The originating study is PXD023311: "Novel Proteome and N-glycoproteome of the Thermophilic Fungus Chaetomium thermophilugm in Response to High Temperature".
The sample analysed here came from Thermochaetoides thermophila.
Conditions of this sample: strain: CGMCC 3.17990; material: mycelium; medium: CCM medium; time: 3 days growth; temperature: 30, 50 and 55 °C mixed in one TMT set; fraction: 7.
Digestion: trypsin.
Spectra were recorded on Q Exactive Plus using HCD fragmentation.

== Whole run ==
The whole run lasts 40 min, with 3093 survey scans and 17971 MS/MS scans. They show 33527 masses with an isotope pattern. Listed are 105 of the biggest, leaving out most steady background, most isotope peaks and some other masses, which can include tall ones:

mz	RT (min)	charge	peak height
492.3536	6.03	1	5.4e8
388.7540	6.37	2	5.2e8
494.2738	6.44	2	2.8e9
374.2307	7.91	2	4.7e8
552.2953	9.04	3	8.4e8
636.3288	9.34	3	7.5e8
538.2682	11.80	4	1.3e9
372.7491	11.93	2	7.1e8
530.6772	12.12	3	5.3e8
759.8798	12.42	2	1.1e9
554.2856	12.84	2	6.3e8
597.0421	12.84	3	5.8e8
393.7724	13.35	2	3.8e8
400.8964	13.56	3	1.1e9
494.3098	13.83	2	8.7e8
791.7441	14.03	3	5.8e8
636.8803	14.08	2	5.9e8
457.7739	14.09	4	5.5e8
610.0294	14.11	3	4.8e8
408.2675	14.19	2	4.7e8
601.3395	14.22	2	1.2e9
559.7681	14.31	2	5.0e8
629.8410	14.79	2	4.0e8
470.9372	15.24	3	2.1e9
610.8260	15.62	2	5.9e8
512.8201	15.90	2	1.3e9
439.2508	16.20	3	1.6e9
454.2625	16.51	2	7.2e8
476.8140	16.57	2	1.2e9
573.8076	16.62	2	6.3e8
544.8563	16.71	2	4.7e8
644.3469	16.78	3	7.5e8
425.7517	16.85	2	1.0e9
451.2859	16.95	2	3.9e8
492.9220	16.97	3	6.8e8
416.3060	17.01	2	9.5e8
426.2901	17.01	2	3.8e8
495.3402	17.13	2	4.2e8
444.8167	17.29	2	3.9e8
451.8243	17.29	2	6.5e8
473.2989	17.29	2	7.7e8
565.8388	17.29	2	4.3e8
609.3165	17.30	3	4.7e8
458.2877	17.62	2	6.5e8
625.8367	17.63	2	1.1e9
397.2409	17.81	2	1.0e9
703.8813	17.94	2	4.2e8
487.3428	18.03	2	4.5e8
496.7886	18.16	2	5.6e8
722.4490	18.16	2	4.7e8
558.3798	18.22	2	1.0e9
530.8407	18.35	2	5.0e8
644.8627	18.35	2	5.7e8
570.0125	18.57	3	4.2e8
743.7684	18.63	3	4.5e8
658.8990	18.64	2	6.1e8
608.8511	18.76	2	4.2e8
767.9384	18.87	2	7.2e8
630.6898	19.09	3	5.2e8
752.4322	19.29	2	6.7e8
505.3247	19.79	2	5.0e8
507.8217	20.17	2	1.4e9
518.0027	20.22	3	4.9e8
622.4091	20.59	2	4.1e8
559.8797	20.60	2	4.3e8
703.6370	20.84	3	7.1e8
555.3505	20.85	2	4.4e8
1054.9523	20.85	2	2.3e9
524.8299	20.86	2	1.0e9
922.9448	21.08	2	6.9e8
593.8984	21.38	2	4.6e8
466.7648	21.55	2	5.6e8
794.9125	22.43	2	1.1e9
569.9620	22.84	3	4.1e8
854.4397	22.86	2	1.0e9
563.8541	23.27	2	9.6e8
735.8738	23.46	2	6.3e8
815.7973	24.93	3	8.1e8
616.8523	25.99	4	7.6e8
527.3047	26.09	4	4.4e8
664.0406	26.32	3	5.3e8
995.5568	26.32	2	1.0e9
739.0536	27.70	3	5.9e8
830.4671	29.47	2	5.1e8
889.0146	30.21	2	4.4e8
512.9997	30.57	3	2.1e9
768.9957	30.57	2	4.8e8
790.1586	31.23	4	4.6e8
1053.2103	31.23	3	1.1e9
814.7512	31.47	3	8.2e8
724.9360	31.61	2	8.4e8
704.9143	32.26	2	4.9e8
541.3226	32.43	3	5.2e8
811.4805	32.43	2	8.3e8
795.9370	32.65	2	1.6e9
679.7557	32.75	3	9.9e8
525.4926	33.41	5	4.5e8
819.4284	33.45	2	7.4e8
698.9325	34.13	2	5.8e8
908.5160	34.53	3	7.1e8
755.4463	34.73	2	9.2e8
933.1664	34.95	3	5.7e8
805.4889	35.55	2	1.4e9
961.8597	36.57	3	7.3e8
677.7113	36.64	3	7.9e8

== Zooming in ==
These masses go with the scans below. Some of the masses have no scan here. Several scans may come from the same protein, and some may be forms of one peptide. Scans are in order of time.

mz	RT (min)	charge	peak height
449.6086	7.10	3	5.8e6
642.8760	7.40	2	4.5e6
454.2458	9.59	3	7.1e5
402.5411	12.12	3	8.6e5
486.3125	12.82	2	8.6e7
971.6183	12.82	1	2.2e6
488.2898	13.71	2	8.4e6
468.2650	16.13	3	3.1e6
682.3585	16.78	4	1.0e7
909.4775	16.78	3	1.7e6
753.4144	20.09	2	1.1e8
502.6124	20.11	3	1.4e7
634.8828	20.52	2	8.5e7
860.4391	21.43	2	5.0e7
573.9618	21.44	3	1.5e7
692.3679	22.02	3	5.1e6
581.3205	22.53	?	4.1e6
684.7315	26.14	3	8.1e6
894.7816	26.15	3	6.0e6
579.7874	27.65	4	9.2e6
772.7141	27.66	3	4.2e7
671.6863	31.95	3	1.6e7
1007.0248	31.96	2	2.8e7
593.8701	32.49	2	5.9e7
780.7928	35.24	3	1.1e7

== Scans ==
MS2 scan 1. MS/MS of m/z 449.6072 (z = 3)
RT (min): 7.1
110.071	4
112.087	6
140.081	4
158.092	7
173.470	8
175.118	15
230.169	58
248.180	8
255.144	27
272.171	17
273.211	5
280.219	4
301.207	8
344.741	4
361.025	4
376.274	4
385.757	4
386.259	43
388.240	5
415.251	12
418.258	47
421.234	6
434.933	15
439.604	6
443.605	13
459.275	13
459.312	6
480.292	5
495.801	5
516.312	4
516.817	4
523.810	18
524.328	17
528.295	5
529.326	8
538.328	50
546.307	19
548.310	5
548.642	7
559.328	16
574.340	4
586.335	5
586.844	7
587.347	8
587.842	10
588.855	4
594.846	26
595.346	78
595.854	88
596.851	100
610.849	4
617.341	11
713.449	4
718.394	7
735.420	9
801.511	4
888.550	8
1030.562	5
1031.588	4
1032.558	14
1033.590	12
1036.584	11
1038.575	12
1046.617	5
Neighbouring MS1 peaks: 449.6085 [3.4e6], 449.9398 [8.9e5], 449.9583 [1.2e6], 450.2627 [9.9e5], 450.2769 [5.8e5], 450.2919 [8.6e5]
What each peak is: whole tag (230.169) | b7++ (538.328) | y2-NH3 (255.144) | b4 (546.307) | y8++ (523.810) | y2 (272.171) | y1 (175.118) | prec-H2O+++ (443.605) | b3 (459.275) | b5 (617.341) | y6 (888.550) | b7-H2O++ (529.326) | b1 (301.207) | y1-NH3 (158.092) | b6 (718.394) | imm. R-NH3 (112.087) | y7++ (480.292) | y8 (1046.617) | a1 (273.211) | b2 (388.240) | b4-H2O (528.295) | y5 (801.511) | y4-NH3 (713.449)
Best hit: (+229.16)-ASASATK(+229.16)PR
Assignment confidence: near certain, 99%
Source protein: Ornithine carbamoyltransferase, mitochondrial (CTHT_0008700, G0S045, Chaetomium thermophilum)

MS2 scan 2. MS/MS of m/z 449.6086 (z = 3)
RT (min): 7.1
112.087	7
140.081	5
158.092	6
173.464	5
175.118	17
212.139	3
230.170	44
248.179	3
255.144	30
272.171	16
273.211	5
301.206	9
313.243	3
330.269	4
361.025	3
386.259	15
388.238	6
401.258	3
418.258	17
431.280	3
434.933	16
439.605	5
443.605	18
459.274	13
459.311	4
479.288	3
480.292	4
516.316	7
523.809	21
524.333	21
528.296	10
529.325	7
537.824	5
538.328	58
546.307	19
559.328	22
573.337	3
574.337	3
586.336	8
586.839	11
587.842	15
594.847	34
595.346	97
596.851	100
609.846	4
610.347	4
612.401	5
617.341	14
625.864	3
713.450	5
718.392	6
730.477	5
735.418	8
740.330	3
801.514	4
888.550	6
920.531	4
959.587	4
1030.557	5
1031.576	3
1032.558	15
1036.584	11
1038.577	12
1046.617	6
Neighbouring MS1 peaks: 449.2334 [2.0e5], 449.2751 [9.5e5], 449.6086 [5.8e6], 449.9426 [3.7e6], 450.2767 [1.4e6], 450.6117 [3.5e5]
The same precursor as scan 1 and at about the same time. Recurring here: that scan's b7++, y1, y2, y5, y6, y7++, y8 and y8++.
What each peak is: b7++ (538.328) | whole tag (230.170) | y2-NH3 (255.144) | y8++ (523.809) | b4 (546.307) | prec-H2O+++ (443.605) | y1 (175.118) | y2 (272.171) | b5 (617.341) | b3 (459.274) | b4-H2O (528.296) | b1 (301.206) | imm. R-NH3 (112.087) | b7-H2O++ (529.325) | y1-NH3 (158.092) | b6 (718.392) | y8 (1046.617) | y6 (888.550) | b2 (388.238) | a1 (273.211) | y3-NH3 (612.401) | y4 (730.477) | y4-NH3 (713.450) | y7 (959.587) | y5 (801.514) | y7++ (480.292) | y5++ (401.258) | a3 (431.280)
Best hit: (+229.16)-ASASATK(+229.16)PR
Assignment confidence: near certain, 99%
Source protein: Ornithine carbamoyltransferase, mitochondrial (CTHT_0008700, G0S045, Chaetomium thermophilum)

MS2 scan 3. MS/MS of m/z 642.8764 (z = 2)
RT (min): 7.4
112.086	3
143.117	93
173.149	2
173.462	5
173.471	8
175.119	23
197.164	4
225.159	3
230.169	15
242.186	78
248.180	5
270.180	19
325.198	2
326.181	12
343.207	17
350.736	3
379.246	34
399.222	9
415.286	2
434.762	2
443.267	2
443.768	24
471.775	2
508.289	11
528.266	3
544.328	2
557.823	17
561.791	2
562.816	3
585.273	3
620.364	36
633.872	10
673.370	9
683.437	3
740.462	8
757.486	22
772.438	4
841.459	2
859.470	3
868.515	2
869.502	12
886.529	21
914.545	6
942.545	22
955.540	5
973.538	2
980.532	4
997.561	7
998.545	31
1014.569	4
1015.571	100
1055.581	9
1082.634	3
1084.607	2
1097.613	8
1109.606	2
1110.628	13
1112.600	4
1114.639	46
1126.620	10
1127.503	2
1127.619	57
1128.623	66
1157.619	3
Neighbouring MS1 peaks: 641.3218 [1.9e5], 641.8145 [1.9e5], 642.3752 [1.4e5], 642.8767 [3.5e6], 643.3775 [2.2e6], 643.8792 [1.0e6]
What each peak is: nothing assigned
Best hit: unidentified

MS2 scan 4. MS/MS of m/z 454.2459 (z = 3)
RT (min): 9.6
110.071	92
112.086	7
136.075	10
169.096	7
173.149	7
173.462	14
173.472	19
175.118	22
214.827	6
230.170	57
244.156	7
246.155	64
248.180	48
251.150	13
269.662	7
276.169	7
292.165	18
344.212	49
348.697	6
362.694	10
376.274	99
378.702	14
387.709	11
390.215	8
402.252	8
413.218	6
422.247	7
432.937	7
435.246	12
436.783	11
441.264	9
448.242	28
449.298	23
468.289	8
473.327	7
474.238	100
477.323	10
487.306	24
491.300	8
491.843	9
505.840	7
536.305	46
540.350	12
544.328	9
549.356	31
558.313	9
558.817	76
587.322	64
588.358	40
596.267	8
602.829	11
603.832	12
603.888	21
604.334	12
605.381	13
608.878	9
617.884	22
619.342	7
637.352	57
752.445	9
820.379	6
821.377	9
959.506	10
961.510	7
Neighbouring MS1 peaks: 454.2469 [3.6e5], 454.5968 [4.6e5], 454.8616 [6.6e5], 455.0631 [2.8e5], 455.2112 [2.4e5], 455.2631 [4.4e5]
What each peak is: b2 (474.238) | y1 (376.274) | imm. H (110.071) | b3 (587.322) | y3 (637.352) | whole tag (230.170) | y2 (536.305) | prec-H2O+++ (448.242) | y4-H2O++ (378.702) | y5-H2O++ (435.246) | y4++ (387.709) | b4++ (362.694) | y3-H2O (619.342) | b5++ (413.218)
Best hit: (+229.16)-EDLHTC(+57.02)K(+229.16)
Assignment confidence: near certain, 99%
Source protein: Amidohydrolase-related domain-containing protein (CTHT_0019320, G0S318, Chaetomium thermophilum)

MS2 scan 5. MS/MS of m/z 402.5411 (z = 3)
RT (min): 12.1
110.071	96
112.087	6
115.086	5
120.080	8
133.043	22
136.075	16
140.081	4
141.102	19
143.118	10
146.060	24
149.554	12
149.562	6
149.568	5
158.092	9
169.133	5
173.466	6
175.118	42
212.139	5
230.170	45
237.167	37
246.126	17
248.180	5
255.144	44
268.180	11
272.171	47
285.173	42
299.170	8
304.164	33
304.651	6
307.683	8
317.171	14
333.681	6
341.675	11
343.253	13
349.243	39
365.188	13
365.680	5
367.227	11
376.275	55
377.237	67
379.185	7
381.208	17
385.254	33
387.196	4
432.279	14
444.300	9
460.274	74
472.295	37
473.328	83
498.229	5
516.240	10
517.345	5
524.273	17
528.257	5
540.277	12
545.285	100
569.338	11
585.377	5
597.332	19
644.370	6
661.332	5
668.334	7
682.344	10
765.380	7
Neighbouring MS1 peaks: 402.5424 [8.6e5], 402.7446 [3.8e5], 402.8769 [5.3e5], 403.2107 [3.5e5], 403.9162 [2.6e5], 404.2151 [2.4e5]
What each peak is: y4 (545.285) | imm. H (110.071) | b2-CH4SO (460.274) | b1 (377.237) | y2 (272.171) | whole tag (230.170) | y2-NH3 (255.144) | y1 (175.118) | a1 (349.243) | y3 (385.254) | imm. C(cam) (133.043) | b3-CH4SO (597.332) | b2 (524.273) | prec-CH4SO+++ (381.208) | y5++ (341.675) | y5 (682.344) | y1-NH3 (158.092) | imm. F (120.080) | y6-CH4SO (765.380) | imm. R-NH3 (112.087) | b3 (661.332) | y4-NH3 (528.257)
Best hit: (+229.16)-FM(+15.99)HC(+57.02)LPR
Assignment confidence: near certain, 99%
Source protein: Ornithine carbamoyltransferase, mitochondrial (CTHT_0008700, G0S045, Chaetomium thermophilum)

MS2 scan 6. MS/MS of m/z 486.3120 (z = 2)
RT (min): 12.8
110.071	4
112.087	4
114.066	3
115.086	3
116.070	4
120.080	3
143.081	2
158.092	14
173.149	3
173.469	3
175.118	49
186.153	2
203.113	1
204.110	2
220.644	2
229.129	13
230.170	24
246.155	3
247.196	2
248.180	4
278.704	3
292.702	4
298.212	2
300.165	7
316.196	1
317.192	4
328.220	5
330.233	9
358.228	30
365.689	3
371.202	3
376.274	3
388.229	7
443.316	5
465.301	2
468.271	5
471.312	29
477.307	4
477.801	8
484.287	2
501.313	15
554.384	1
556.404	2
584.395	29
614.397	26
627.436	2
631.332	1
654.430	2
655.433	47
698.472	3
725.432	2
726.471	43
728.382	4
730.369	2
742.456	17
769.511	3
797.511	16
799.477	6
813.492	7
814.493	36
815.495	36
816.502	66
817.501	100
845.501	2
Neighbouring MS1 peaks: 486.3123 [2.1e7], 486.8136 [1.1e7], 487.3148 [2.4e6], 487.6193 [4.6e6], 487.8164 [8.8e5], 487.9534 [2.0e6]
What each peak is: y1 (175.118) | b4 (655.433) | b5 (726.471) | b1 (358.228) | b2 (471.312) | b3 (584.395) | y6 (614.397) | whole tag (230.170) | b6 (797.511) | y5 (501.313) | y1-NH3 (158.092) | y2-NH3 (229.129) | a1 (330.233) | prec-NH3++ (477.801) | y3-NH3 (300.165) | y4 (388.229) | a2 (443.316) | prec-H2O++ (477.307) | y3 (317.192) | imm. R-NH3 (112.087) | y4-NH3 (371.202) | AA-CO internal (115.086) | y2 (246.155) | a5 (698.472) | a6 (769.511) | AA internal (143.081) | a3 (556.404) | a4 (627.436) | IIA internal (298.212) | y5-NH3 (484.287)
Best hit: (+229.16)-QIIAAAR
Assignment confidence: very likely, 90%
Competing matches: (+229.16)-QLLAAAR (long shot, 10%)
Source protein: Uncharacterized protein (CTHT_0048040, G0SAW6, Chaetomium thermophilum)

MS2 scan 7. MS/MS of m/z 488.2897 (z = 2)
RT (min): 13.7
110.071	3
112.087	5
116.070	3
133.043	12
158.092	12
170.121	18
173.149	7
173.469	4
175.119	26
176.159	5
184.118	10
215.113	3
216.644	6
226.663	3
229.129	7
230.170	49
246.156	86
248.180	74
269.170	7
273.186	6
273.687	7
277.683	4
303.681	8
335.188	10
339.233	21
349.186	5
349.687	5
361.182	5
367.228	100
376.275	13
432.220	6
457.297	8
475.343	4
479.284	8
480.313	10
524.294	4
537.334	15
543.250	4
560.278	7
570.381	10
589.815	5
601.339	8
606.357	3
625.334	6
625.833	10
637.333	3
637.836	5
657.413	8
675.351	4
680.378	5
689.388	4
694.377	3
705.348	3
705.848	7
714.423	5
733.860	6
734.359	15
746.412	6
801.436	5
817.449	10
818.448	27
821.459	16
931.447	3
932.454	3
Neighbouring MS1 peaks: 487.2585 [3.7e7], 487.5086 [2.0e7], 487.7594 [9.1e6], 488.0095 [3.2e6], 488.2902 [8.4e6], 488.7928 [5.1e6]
What each peak is: whole tag (230.170) | y1 (175.119) | y1-NH3 (158.092) | b4 (570.381) | prec-H2O++ (479.284) | b3 (457.297) | b5 (657.413) | imm. R-NH3 (112.087) | y7 (689.388) | y2-NH3 (215.113)
Best hit: (+229.16)-GGLLSSGR
Assignment confidence: likely, 75%
Competing matches: another sequence or form (long shot, 25%)
Source protein: SGF29 C-terminal domain-containing protein (CTHT_0040490, G0S9Z9, Chaetomium thermophilum), if the peptide is right

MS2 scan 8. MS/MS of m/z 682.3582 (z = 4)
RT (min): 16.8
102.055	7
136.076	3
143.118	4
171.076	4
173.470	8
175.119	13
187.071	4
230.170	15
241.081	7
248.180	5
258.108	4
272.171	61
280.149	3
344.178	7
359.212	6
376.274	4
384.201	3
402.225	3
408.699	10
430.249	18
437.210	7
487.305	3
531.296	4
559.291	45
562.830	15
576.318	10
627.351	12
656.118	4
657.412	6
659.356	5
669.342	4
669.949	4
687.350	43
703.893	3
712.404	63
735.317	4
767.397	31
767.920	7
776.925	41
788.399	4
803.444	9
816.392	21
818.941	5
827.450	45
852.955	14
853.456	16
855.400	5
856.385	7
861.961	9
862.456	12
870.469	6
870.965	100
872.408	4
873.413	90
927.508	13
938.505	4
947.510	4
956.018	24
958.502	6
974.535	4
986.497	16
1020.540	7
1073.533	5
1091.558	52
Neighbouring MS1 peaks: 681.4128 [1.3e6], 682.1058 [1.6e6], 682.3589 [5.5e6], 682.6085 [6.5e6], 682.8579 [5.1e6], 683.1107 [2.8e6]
What each peak is: y13++ (870.965) | b6 (873.413) | y10++ (712.404) | b3 (559.291) | y12++ (827.450) | b4 (687.350) | y11++ (776.925) | y6 (767.397) | y15++ (956.018) | b5 (816.392) | b2 (430.249) | b7 (986.497) | y7++ (562.830) | whole tag (230.170) | y1 (175.119) | y14++ (927.508) | y8++ (627.351) | y13-NH3++ (862.456) | y13-H2O++ (861.961) | y16++ (1020.540) | b6-NH3 (856.385) | y11-H2O++ (767.920) | imm. E (102.055) | b1 (359.212) | a7 (958.502) | GLEK(+229.16) internal (657.412) | b6-H2O (855.400) | b8 (1073.533) | a4 (659.356) | y12-NH3++ (818.941) | y15-NH3++ (947.510) | a3 (531.296) | EQ internal (258.108) | b4-H2O (669.342) | a5 (788.399) | EG internal (187.071) | y6++ (384.201) | y10-NH3++ (703.893) | EK(+229.16) internal (487.305)
Best hit: (+229.16)-EAEQEGLSTEGLEK(+229.16)PNHMIR
Assignment confidence: near certain, 99%
Source protein: sterol 22-desaturase (CTHT_0029760, G0S8G1, Chaetomium thermophilum)

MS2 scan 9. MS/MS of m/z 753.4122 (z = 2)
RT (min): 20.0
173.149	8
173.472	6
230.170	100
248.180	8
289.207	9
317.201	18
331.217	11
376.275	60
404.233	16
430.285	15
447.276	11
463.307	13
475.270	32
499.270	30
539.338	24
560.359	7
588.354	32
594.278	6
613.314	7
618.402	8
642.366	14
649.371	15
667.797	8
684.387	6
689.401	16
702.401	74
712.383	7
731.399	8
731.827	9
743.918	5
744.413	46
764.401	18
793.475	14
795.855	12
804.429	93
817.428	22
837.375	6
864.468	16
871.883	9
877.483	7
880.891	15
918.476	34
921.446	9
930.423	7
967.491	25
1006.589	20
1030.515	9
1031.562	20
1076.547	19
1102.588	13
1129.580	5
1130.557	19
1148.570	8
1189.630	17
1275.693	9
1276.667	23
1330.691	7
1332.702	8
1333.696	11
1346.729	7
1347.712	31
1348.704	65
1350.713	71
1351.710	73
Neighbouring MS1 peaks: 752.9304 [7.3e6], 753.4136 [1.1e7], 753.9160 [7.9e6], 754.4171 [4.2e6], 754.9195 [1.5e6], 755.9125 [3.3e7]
What each peak is: whole tag (230.170) | b6 (804.429) | y3 (702.401) | y1 (376.275) | prec-H2O++ (744.413) | y5 (918.476) | b4 (588.354) | b3 (475.270) | b7 (967.491) | y2 (539.338) | y4 (817.428) | y6 (1031.562) | b8 (1130.557) | b1 (317.201) | y8 (1189.630) | b5 (689.401) | b2 (404.233) | y7 (1102.588) | a3 (447.276) | a1 (289.207) | a4 (560.359) | y3-H2O (684.387)
Best hit: (+229.16)-SSALTDYYK(+229.16)
Assignment confidence: near certain, 99%
Source protein: Pyruvate dehydrogenase E1 component subunit alpha, mitochondrial (CTHT_0069820, G0SHF3, Chaetomium thermophilum)

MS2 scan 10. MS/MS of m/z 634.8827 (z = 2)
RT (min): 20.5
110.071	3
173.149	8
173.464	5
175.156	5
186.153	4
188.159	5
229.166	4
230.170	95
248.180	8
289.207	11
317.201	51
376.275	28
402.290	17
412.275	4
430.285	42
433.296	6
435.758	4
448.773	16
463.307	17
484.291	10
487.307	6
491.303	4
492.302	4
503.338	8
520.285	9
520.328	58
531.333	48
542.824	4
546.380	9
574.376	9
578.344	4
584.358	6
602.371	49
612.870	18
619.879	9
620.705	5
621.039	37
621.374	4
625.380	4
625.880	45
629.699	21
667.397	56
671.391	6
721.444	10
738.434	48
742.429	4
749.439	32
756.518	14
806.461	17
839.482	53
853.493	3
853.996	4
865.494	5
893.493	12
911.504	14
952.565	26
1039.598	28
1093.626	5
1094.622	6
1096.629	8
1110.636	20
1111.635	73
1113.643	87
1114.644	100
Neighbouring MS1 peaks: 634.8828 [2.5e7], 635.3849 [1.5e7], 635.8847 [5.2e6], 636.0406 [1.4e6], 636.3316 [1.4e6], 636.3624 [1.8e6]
What each peak is: whole tag (230.170) | y3 (520.328) | y4 (667.397) | y6 (839.482) | b1 (317.201) | b4 (602.371) | y5 (738.434) | b3 (531.333) | prec-H2O++ (625.880) | b2 (430.285) | b5 (749.439) | y1 (376.275) | y7 (952.565) | a2 (402.290) | b6 (806.461) | y2 (463.307) | b7 (893.493) | a1 (289.207) | a5 (721.444) | a4 (574.376) | a3 (503.338) | b4-H2O (584.358) | a7 (865.494) | b2-H2O (412.275)
Best hit: (+229.16)-SLTAFGSK(+229.16)
Assignment confidence: near certain, 99%
Source protein: Amidohydrolase-related domain-containing protein (CTHT_0019320, G0S318, Chaetomium thermophilum)

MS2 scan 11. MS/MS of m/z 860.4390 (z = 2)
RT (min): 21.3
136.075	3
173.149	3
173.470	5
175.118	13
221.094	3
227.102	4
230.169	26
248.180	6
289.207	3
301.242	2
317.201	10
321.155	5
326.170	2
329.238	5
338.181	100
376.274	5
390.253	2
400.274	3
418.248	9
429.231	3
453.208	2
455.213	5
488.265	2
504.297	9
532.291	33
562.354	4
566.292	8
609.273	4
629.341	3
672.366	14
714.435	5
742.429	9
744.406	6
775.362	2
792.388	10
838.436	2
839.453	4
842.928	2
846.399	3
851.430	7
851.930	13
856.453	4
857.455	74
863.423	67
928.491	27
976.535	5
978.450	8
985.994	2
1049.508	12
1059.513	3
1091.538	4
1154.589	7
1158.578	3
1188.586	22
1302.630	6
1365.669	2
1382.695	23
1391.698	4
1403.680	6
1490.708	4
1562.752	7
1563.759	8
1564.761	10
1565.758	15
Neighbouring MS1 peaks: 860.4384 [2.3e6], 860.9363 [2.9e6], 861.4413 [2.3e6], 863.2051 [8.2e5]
What each peak is: y2 (338.181) | b6 (857.455) | y7 (863.423) | b3 (532.291) | b7 (928.491) | whole tag (230.169) | b11 (1382.695) | y10 (1188.586) | y1 (175.118) | prec-NH3++ (851.930) | y6 (792.388) | b1 (317.201) | a3 (504.297) | b2 (418.248) | b5 (742.429) | y8 (978.450) | y4 (566.292) | b9 (1154.589) | prec-H2O++ (851.430) | y12 (1403.680) | y11 (1302.630) | a5 (714.435) | PEID internal (455.213) | y2-NH3 (321.155) | y9 (1091.538) | PE internal (227.102) | b4 (629.341) | a1 (289.207) | imm. Y (136.075) | y7-NH3 (846.399) | PLD internal (326.170) | a2 (390.253) | b11-NH3 (1365.669) | y3 (453.208) | y6-NH3 (775.362)
Best hit: (+229.16)-STNPLDAPEIDYR
Assignment confidence: near certain, 99%
Source protein: Uncharacterized protein (CTHT_0048040, G0SAW6, Chaetomium thermophilum)
Probably co-isolated: (+229.16)-VATGADGEEVWK(+229.16) (2+, m/z 860.47): y1 (376.274) | b2 (400.274) | y2 (562.354) | b6 (744.406) | b9 (1059.513) | b10 (1158.578) | y11 (1391.698)

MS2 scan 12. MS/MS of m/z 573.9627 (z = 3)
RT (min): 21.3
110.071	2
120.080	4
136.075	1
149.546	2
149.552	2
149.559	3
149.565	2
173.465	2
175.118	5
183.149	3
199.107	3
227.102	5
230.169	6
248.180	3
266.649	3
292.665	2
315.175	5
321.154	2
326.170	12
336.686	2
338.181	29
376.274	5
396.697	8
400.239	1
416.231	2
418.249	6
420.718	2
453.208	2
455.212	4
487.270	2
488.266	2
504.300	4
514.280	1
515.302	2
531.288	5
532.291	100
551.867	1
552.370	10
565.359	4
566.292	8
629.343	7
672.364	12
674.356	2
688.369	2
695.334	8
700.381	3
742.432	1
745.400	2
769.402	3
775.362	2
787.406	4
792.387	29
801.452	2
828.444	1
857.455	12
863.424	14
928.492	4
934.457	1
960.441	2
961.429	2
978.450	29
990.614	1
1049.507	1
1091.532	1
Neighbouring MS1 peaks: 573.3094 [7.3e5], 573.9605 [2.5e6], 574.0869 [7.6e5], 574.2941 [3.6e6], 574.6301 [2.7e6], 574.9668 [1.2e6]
The same neutral mass as scan 11, at another charge and at about the same time. The peaks in common include scan 11's y1, y2, y3, y4, y6, y7, y8 and y9.
What each peak is: b3 (532.291) | y6 (792.387) | y2 (338.181) | y8 (978.450) | y7 (863.424) | b6 (857.455) | PLD internal (326.170) | y5 (695.334) | y6++ (396.697) | y4 (566.292) | b4 (629.343) | whole tag (230.169) | b2 (418.249) | y1 (175.118) | PE internal (227.102) | b7 (928.492) | PEID internal (455.212) | a3 (504.300) | PE-CO internal (199.107) | y3 (453.208) | y6-NH3 (775.362) | y2-NH3 (321.154) | y8-H2O (960.441) | y8-NH3 (961.429) | b5 (742.432) | b2-H2O (400.239) | imm. Y (136.075) | y9 (1091.532) | b3-H2O (514.280)
Best hit: (+229.16)-STNPLDAPEIDYR
Assignment confidence: near certain, 99%
Source protein: Uncharacterized protein (CTHT_0048040, G0SAW6, Chaetomium thermophilum)

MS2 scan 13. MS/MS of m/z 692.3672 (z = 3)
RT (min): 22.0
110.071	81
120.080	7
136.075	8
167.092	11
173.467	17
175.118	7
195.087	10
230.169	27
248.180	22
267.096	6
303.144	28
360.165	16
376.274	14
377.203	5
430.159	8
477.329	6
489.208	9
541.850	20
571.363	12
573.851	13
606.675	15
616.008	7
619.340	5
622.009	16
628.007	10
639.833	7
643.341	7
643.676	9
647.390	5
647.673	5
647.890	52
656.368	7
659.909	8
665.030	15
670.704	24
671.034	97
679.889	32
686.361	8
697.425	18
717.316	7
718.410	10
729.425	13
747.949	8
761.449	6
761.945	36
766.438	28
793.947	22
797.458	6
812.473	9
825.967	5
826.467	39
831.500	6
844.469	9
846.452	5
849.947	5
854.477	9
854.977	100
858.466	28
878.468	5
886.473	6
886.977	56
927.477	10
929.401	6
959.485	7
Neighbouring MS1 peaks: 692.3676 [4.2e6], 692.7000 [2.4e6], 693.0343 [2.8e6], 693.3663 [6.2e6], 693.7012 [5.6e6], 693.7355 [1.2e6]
What each peak is: prec-CH4SO+++ (671.034) | imm. H (110.071) | b12++ (886.977) | b8++ (679.889) | b11++ (858.466) | y2 (303.144) | whole tag (230.169) | b10++ (793.947) | y3 (360.165) | b6++ (573.851) | b9++ (729.425) | y4 (489.208) | prec-H2O+++ (686.361) | y6 (717.316) | imm. F (120.080) | y8 (929.401) | y13++ (849.947) | b12-NH3++ (878.468) | b1 (377.203)
Best hit: (+229.16)-M(+15.99)LGIK(+229.16)EPDVEEGHF
Assignment confidence: near certain, 99%
Source protein: Amidohydrolase-related domain-containing protein (CTHT_0019320, G0S318, Chaetomium thermophilum)

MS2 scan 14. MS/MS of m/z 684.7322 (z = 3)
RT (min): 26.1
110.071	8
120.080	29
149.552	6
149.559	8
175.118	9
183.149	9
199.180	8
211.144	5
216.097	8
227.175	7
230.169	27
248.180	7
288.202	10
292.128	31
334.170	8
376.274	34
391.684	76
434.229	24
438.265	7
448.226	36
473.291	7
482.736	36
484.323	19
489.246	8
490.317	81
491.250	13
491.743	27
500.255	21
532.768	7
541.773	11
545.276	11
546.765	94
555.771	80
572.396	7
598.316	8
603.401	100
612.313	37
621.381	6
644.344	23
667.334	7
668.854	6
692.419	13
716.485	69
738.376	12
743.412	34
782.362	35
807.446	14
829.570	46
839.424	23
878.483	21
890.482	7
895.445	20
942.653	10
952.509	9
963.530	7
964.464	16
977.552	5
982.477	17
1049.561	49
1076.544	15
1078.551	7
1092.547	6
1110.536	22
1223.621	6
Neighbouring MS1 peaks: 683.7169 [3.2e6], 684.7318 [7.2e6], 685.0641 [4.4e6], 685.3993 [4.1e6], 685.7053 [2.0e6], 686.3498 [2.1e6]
What each peak is: nothing assigned
Best hit: unassigned

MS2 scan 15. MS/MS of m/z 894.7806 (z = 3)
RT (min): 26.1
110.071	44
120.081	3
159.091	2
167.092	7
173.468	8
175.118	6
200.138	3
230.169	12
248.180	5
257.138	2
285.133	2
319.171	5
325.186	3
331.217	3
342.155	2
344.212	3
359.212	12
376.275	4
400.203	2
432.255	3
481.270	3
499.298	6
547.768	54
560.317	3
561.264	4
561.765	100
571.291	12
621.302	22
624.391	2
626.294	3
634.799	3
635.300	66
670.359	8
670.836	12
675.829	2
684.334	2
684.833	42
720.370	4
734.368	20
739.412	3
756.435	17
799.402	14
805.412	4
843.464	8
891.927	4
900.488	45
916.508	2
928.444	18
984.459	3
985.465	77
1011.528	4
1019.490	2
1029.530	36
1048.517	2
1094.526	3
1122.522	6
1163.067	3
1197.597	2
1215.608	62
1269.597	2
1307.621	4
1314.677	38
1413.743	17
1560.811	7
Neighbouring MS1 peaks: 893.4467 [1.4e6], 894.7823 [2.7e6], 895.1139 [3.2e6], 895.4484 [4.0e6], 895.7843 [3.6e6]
What each peak is: b8++ (561.765) | b7 (985.465) | b9++ (635.300) | y11 (1215.608) | y9 (900.488) | imm. H (110.071) | b10++ (684.833) | y12 (1314.677) | y10 (1029.530) | b11++ (734.368) | b6 (928.444) | y13 (1413.743) | y7 (756.435) | b5 (799.402) | b3 (571.291) | whole tag (230.169) | b1 (359.212) | y8 (843.464) | b4 (670.359) | y14 (1560.811) | b8 (1122.522) | y1 (175.118) | y3 (319.171) | b13++ (891.927) | y10-H2O (1011.528) | imm. F (120.081) | b9-H2O++ (626.294) | y4 (432.255) | PVQ internal (325.186) | y5 (560.317) | a8 (1094.526) | y7-NH3 (739.412) | a1 (331.217) | HF internal (285.133) | y11-H2O (1197.597) | HF-CO internal (257.138) | b10-H2O++ (675.829) | GHF internal (342.155) | b9 (1269.597) | imm. W (159.091)
Best hit: (+229.16)-EPDVEEGHFVVWEGSPVQIGSR
Assignment confidence: near certain, 99%
Source protein: Amidohydrolase-related domain-containing protein (CTHT_0019320, G0S318, Chaetomium thermophilum)

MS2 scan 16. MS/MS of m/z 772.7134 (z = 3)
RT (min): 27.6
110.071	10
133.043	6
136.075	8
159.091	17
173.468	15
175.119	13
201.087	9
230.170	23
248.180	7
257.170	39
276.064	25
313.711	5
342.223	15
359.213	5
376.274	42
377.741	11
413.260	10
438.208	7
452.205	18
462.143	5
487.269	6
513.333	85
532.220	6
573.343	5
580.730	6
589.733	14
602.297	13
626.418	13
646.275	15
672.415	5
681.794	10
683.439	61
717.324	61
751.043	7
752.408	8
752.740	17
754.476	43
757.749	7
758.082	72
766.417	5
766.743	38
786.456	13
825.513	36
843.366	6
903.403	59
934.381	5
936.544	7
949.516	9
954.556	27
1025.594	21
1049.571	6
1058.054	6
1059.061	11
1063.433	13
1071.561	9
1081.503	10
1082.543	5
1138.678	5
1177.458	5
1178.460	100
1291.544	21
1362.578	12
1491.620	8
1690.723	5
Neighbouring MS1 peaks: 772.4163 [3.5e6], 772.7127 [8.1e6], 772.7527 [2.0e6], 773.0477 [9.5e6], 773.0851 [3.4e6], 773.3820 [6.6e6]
What each peak is: b7 (1178.460) | y2 (513.333) | b4 (717.324) | y4 (683.439) | b5 (903.403) | y5 (754.476) | y1 (376.274) | y2++ (257.170) | y6 (825.513) | y7 (954.556) | C(+57.02)D internal (276.064) | whole tag (230.170) | b8 (1291.544) | y8 (1025.594) | imm. W (159.091) | y4++ (342.223) | b6 (1063.433) | y3 (626.418) | b3 (602.297) | b9 (1362.578) | y5++ (377.741) | y6++ (413.260) | imm. H (110.071) | AE internal (201.087) | b10 (1491.620) | y7-H2O (936.544) | imm. C(cam) (133.043) | b2 (487.269) | y3++ (313.711) | DWC(+57.02) internal (462.143) | y9 (1138.678) | b1 (359.213) | b13 (1690.723)
Best hit: (+229.16)-EQDDWC(+57.02)DLAEAAGIHK(+229.16)
Assignment confidence: near certain, 99%
Source protein: Amidohydrolase-related domain-containing protein (CTHT_0019320, G0S318, Chaetomium thermophilum)

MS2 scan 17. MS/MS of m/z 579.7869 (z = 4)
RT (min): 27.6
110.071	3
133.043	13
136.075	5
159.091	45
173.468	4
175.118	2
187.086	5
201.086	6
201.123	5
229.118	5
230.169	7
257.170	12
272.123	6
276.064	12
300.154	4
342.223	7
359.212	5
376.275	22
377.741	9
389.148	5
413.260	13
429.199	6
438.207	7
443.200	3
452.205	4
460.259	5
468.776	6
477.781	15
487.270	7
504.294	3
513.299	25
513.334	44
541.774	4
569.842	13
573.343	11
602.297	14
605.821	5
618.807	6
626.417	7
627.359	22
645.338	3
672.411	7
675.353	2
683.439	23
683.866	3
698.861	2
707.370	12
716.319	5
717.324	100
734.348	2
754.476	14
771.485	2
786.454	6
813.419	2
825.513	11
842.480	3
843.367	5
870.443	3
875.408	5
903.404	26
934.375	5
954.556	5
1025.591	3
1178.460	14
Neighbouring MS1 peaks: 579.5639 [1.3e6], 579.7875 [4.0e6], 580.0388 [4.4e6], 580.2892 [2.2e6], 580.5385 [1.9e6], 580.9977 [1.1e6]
Same neutral mass as scan 16, in a different charge state and at about the same time. The peaks in common include scan 16's y4, y4++, y5, y5++, y6, y6++, y7 and y8.
What each peak is: b4 (717.324) | imm. W (159.091) | y2 (513.334) | b5 (903.404) | y8++ (513.299) | y4 (683.439) | y1 (376.275) | y10++ (627.359) | y7++ (477.781) | y5 (754.476) | b7 (1178.460) | b3 (602.297) | y6++ (413.260) | imm. C(cam) (133.043) | y9++ (569.842) | y2++ (257.170) | y11++ (707.370) | C(+57.02)D internal (276.064) | y6 (825.513) | y5++ (377.741) | b2 (487.270) | y4++ (342.223) | whole tag (230.169) | y3 (626.417) | y7-H2O++ (468.776) | AE internal (201.086) | DLAE internal (429.199) | AEA internal (272.123) | DL-CO internal (201.123) | DL internal (229.118) | a5 (875.408) | y7 (954.556) | C(+57.02)DL internal (389.148) | b1 (359.212) | DLA internal (300.154) | y8 (1025.591) | imm. H (110.071) | y8-H2O++ (504.294) | y11-NH3++ (698.861)
Best hit: (+229.16)-EQDDWC(+57.02)DLAEAAGIHK(+229.16)
Assignment confidence: near certain, 99%
Source protein: Amidohydrolase-related domain-containing protein (CTHT_0019320, G0S318, Chaetomium thermophilum)

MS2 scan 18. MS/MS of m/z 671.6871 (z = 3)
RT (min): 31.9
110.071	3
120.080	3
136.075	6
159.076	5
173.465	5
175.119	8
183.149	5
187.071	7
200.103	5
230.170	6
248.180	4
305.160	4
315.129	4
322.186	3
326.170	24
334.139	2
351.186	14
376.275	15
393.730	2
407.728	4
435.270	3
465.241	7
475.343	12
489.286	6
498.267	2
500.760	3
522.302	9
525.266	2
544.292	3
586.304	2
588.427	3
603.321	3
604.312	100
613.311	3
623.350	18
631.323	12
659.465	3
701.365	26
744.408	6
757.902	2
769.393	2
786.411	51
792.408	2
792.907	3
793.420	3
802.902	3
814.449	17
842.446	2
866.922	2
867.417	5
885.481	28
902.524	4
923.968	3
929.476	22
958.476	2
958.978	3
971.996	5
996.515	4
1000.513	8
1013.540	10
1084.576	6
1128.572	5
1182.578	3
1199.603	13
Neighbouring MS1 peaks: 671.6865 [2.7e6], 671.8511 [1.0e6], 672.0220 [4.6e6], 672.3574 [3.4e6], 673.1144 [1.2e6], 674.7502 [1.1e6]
What each peak is: b4 (604.312) | y6 (786.411) | y7 (885.481) | b5 (701.365) | DPI internal (326.170) | b7 (929.476) | y5 (623.350) | b6 (814.449) | y10 (1199.603) | y8 (1013.540) | y4 (522.302) | b8 (1000.513) | y1 (175.119) | DA internal (187.071) | imm. Y (136.075) | y9 (1084.576) | b3 (489.286) | whole tag (230.170) | b9 (1128.572) | AQ internal (200.103) | GT internal (159.076) | y8-NH3 (996.515) | y2-NH3 (305.160) | DAQ internal (315.129) | imm. F (120.080) | y2 (322.186) | y10-NH3 (1182.578) | y3 (435.270) | b4-H2O (586.304) | y6-NH3 (769.393) | PIDAQ internal (525.266) | y8-H2O++ (498.267)
Best hit: (+229.16)-TGTDPIDAQVYTSLFR
Assignment confidence: near certain, 99%
Source protein: Uncharacterized protein (CTHT_0048040, G0SAW6, Chaetomium thermophilum)

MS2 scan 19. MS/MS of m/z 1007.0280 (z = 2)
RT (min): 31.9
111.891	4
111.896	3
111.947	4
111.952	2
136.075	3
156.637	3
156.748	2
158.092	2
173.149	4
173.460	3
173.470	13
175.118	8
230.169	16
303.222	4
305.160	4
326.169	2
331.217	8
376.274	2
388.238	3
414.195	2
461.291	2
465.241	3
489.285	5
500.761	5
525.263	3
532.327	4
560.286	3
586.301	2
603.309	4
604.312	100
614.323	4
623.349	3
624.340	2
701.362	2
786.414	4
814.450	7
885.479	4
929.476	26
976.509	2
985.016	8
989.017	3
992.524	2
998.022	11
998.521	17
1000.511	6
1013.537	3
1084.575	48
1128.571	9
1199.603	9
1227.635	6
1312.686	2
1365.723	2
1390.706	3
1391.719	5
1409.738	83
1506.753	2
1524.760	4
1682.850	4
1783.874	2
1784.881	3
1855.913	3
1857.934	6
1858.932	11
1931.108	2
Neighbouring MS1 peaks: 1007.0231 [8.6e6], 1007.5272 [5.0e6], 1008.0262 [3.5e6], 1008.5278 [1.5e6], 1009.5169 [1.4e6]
The same neutral mass as scan 18, at another charge and at about the same time. The peaks in common include that scan's b9, y1, y5, y6, y7, y8, y9 and y10.
What each peak is: b4 (604.312) | y12 (1409.738) | y9 (1084.575) | b7 (929.476) | prec-NH3++ (998.521) | whole tag (230.169) | prec-H2O++ (998.022) | b9 (1128.571) | y10 (1199.603) | y1 (175.118) | b1 (331.217) | b6 (814.450) | b10 (1227.635) | b8 (1000.511) | b3 (489.285) | y12-H2O (1391.719) | a1 (303.222) | y7 (885.479) | y6 (786.414) | y13 (1524.760) | y2-NH3 (305.160) | y8 (1013.537) | imm. Y (136.075) | y5 (623.349) | b2 (388.238) | PIDAQ internal (525.263) | b11 (1390.706) | a3 (461.291) | b4-H2O (586.301) | DAQV internal (414.195) | b5 (701.362) | y11 (1312.686) | y1-NH3 (158.092) | y13-H2O (1506.753) | DPI internal (326.169)
Best hit: (+229.16)-TGTDPIDAQVYTSLFR
Assignment confidence: near certain, 99%
Source protein: Uncharacterized protein (CTHT_0048040, G0SAW6, Chaetomium thermophilum)

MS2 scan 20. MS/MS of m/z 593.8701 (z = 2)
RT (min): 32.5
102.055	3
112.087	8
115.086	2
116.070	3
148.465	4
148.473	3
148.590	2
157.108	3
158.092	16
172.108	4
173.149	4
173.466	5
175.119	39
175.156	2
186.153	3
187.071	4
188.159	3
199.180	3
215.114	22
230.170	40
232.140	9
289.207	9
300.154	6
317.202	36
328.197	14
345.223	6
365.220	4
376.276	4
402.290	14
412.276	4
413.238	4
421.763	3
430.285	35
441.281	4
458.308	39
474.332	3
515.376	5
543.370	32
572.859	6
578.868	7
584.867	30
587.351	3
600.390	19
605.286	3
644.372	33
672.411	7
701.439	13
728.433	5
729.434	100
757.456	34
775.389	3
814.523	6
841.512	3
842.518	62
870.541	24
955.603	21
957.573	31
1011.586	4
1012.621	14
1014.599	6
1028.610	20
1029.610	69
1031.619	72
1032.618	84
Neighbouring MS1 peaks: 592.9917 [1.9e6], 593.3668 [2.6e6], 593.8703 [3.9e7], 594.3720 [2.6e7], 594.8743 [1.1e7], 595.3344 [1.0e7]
What each peak is: b5 (729.434) | b6 (842.518) | whole tag (230.170) | y4 (458.308) | y1 (175.119) | b1 (317.202) | b2 (430.285) | y7 (757.456) | y6 (644.372) | b3 (543.370) | prec-H2O++ (584.867) | y8 (870.541) | y2-NH3 (215.114) | b7 (955.603) | b4 (600.390) | y1-NH3 (158.092) | y3-NH3 (328.197) | b8 (1012.621) | a2 (402.290) | a5 (701.439) | a1 (289.207) | y2 (232.140) | imm. R-NH3 (112.087) | IGE internal (300.154) | y3 (345.223) | a6 (814.523) | a3 (515.376) | IIGE internal (413.238) | GE internal (187.071) | y4-NH3 (441.281) | b2-H2O (412.276) | imm. E (102.055) | y1-H2O (157.108) | y5 (587.351)
Best hit: (+229.16)-SIIGELLGR
Assignment confidence: near certain, 99%
Source protein: Pyruvate dehydrogenase E1 component subunit alpha, mitochondrial (CTHT_0069820, G0SHF3, Chaetomium thermophilum)

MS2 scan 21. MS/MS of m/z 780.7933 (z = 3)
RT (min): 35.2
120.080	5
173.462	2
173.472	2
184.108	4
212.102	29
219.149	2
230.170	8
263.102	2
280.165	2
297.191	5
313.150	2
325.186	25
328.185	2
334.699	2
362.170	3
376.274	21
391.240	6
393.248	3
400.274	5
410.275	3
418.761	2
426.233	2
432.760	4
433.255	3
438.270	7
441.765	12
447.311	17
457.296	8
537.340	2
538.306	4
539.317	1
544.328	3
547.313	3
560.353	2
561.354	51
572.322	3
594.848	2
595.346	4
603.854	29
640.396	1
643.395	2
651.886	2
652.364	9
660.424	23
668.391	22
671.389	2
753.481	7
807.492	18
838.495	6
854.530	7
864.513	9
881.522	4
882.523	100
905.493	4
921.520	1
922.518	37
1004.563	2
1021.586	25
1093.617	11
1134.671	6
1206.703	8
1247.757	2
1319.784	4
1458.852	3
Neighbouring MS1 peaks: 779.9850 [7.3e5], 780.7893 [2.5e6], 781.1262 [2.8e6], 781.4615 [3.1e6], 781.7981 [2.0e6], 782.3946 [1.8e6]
What each peak is: b7 (882.523) | y3 (561.354) | y6 (922.518) | PN internal (212.102) | y7 (1021.586) | PNL internal (325.186) | y4 (660.424) | b5 (668.391) | y1 (376.274) | y5 (807.492) | y2 (447.311) | b9 (1093.617) | PNLLVD internal (652.364) | b7-H2O (864.513) | b3 (457.296) | b10 (1206.703) | whole tag (230.170) | PNLL internal (438.270) | a7 (854.530) | y8 (1134.671) | imm. F (120.080) | b2 (400.274) | y6-NH3 (905.493) | PN-CO internal (184.108) | b11 (1319.784) | y11 (1458.852) | y3-NH3 (544.328) | VDF internal (362.170) | PNLT internal (426.233) | PNLLV internal (537.340) | y7-NH3 (1004.563) | LVD internal (328.185) | TPN internal (313.150) | y4-NH3 (643.395) | DF internal (263.102) | y9 (1247.757) | a5 (640.396)
Best hit: (+229.16)-GLGPNLTPNLLVDFVNAK(+229.16)
Assignment confidence: near certain, 99%
Source protein: Dolichyl-diphosphooligosaccharide--protein glycosyltransferase subunit WBP1 (CTHT_0008130, G0RZZ1, Chaetomium thermophilum)

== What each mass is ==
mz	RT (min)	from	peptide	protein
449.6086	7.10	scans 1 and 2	(+229.16)-ASASATK(+229.16)PR	Ornithine carbamoyltransferase, mitochondrial (G0S045)
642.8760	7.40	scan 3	unknown	-
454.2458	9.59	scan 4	(+229.16)-EDLHTC(+57.02)K(+229.16)	Amidohydrolase-related domain-containing protein (G0S318)
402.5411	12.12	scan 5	(+229.16)-FM(+15.99)HC(+57.02)LPR	Ornithine carbamoyltransferase, mitochondrial (G0S045)
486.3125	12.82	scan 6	(+229.16)-QIIAAAR	Uncharacterized protein (G0SAW6)
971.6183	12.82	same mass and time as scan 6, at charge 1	(+229.16)-QIIAAAR	Uncharacterized protein (G0SAW6)
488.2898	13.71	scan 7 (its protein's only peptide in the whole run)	(+229.16)-GGLLSSGR (uncertain)	SGF29 C-terminal domain-containing protein (G0S9Z9), if the peptide is right (rests on one peptide)
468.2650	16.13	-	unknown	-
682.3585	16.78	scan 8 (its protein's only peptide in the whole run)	(+229.16)-EAEQEGLSTEGLEK(+229.16)PNHMIR	sterol 22-desaturase (G0S8G1) (rests on one peptide)
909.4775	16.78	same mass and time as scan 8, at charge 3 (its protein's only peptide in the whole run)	(+229.16)-EAEQEGLSTEGLEK(+229.16)PNHMIR	sterol 22-desaturase (G0S8G1) (rests on one peptide)
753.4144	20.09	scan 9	(+229.16)-SSALTDYYK(+229.16)	CTHT_0069820
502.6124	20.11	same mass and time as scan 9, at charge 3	(+229.16)-SSALTDYYK(+229.16)	CTHT_0069820
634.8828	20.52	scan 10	(+229.16)-SLTAFGSK(+229.16)	Amidohydrolase-related domain-containing protein (G0S318)
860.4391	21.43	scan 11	(+229.16)-STNPLDAPEIDYR	Uncharacterized protein (G0SAW6)
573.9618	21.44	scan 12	(+229.16)-STNPLDAPEIDYR	Uncharacterized protein (G0SAW6)
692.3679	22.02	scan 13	(+229.16)-M(+15.99)LGIK(+229.16)EPDVEEGHF	Amidohydrolase-related domain-containing protein (G0S318)
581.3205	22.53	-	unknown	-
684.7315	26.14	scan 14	unknown	-
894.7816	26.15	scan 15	(+229.16)-EPDVEEGHFVVWEGSPVQIGSR	Amidohydrolase-related domain-containing protein (G0S318)
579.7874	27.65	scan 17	(+229.16)-EQDDWC(+57.02)DLAEAAGIHK(+229.16)	Amidohydrolase-related domain-containing protein (G0S318)
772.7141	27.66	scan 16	(+229.16)-EQDDWC(+57.02)DLAEAAGIHK(+229.16)	Amidohydrolase-related domain-containing protein (G0S318)
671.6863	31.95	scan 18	(+229.16)-TGTDPIDAQVYTSLFR	Uncharacterized protein (G0SAW6)
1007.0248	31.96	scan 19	(+229.16)-TGTDPIDAQVYTSLFR	Uncharacterized protein (G0SAW6)
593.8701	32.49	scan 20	(+229.16)-SIIGELLGR	CTHT_0069820
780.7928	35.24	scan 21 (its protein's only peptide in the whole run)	(+229.16)-GLGPNLTPNLLVDFVNAK(+229.16)	Dolichyl-diphosphooligosaccharide--protein glycosyltransferase subunit WBP1 (G0RZZ1) (rests on one peptide)

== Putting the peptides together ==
- Scans 1, 2 and 5: 2 peptides of Ornithine carbamoyltransferase, mitochondrial (CTHT_0008700, G0S045, Chaetomium thermophilum). These scans cover residues 22-30 and 312-318 of its 361 residues.
- Scans 4, 10, 13, 15, 16 and 17: 5 peptides of Amidohydrolase-related domain-containing protein (CTHT_0019320, G0S318, Chaetomium thermophilum). These scans cover residues 86-92, 335-350, 651-658 and 943-969 of its 984 residues.
- Scans 6, 11, 12, 18 and 19: 3 peptides of Uncharacterized protein (CTHT_0048040, G0SAW6, Chaetomium thermophilum). These scans cover residues 427-433 and 499-527 of its 651 residues.
- Scans 9 and 20: 2 peptides of Pyruvate dehydrogenase E1 component subunit alpha, mitochondrial (CTHT_0069820, G0SHF3, Chaetomium thermophilum). These scans cover residues 152-160 and 255-263 of its 411 residues.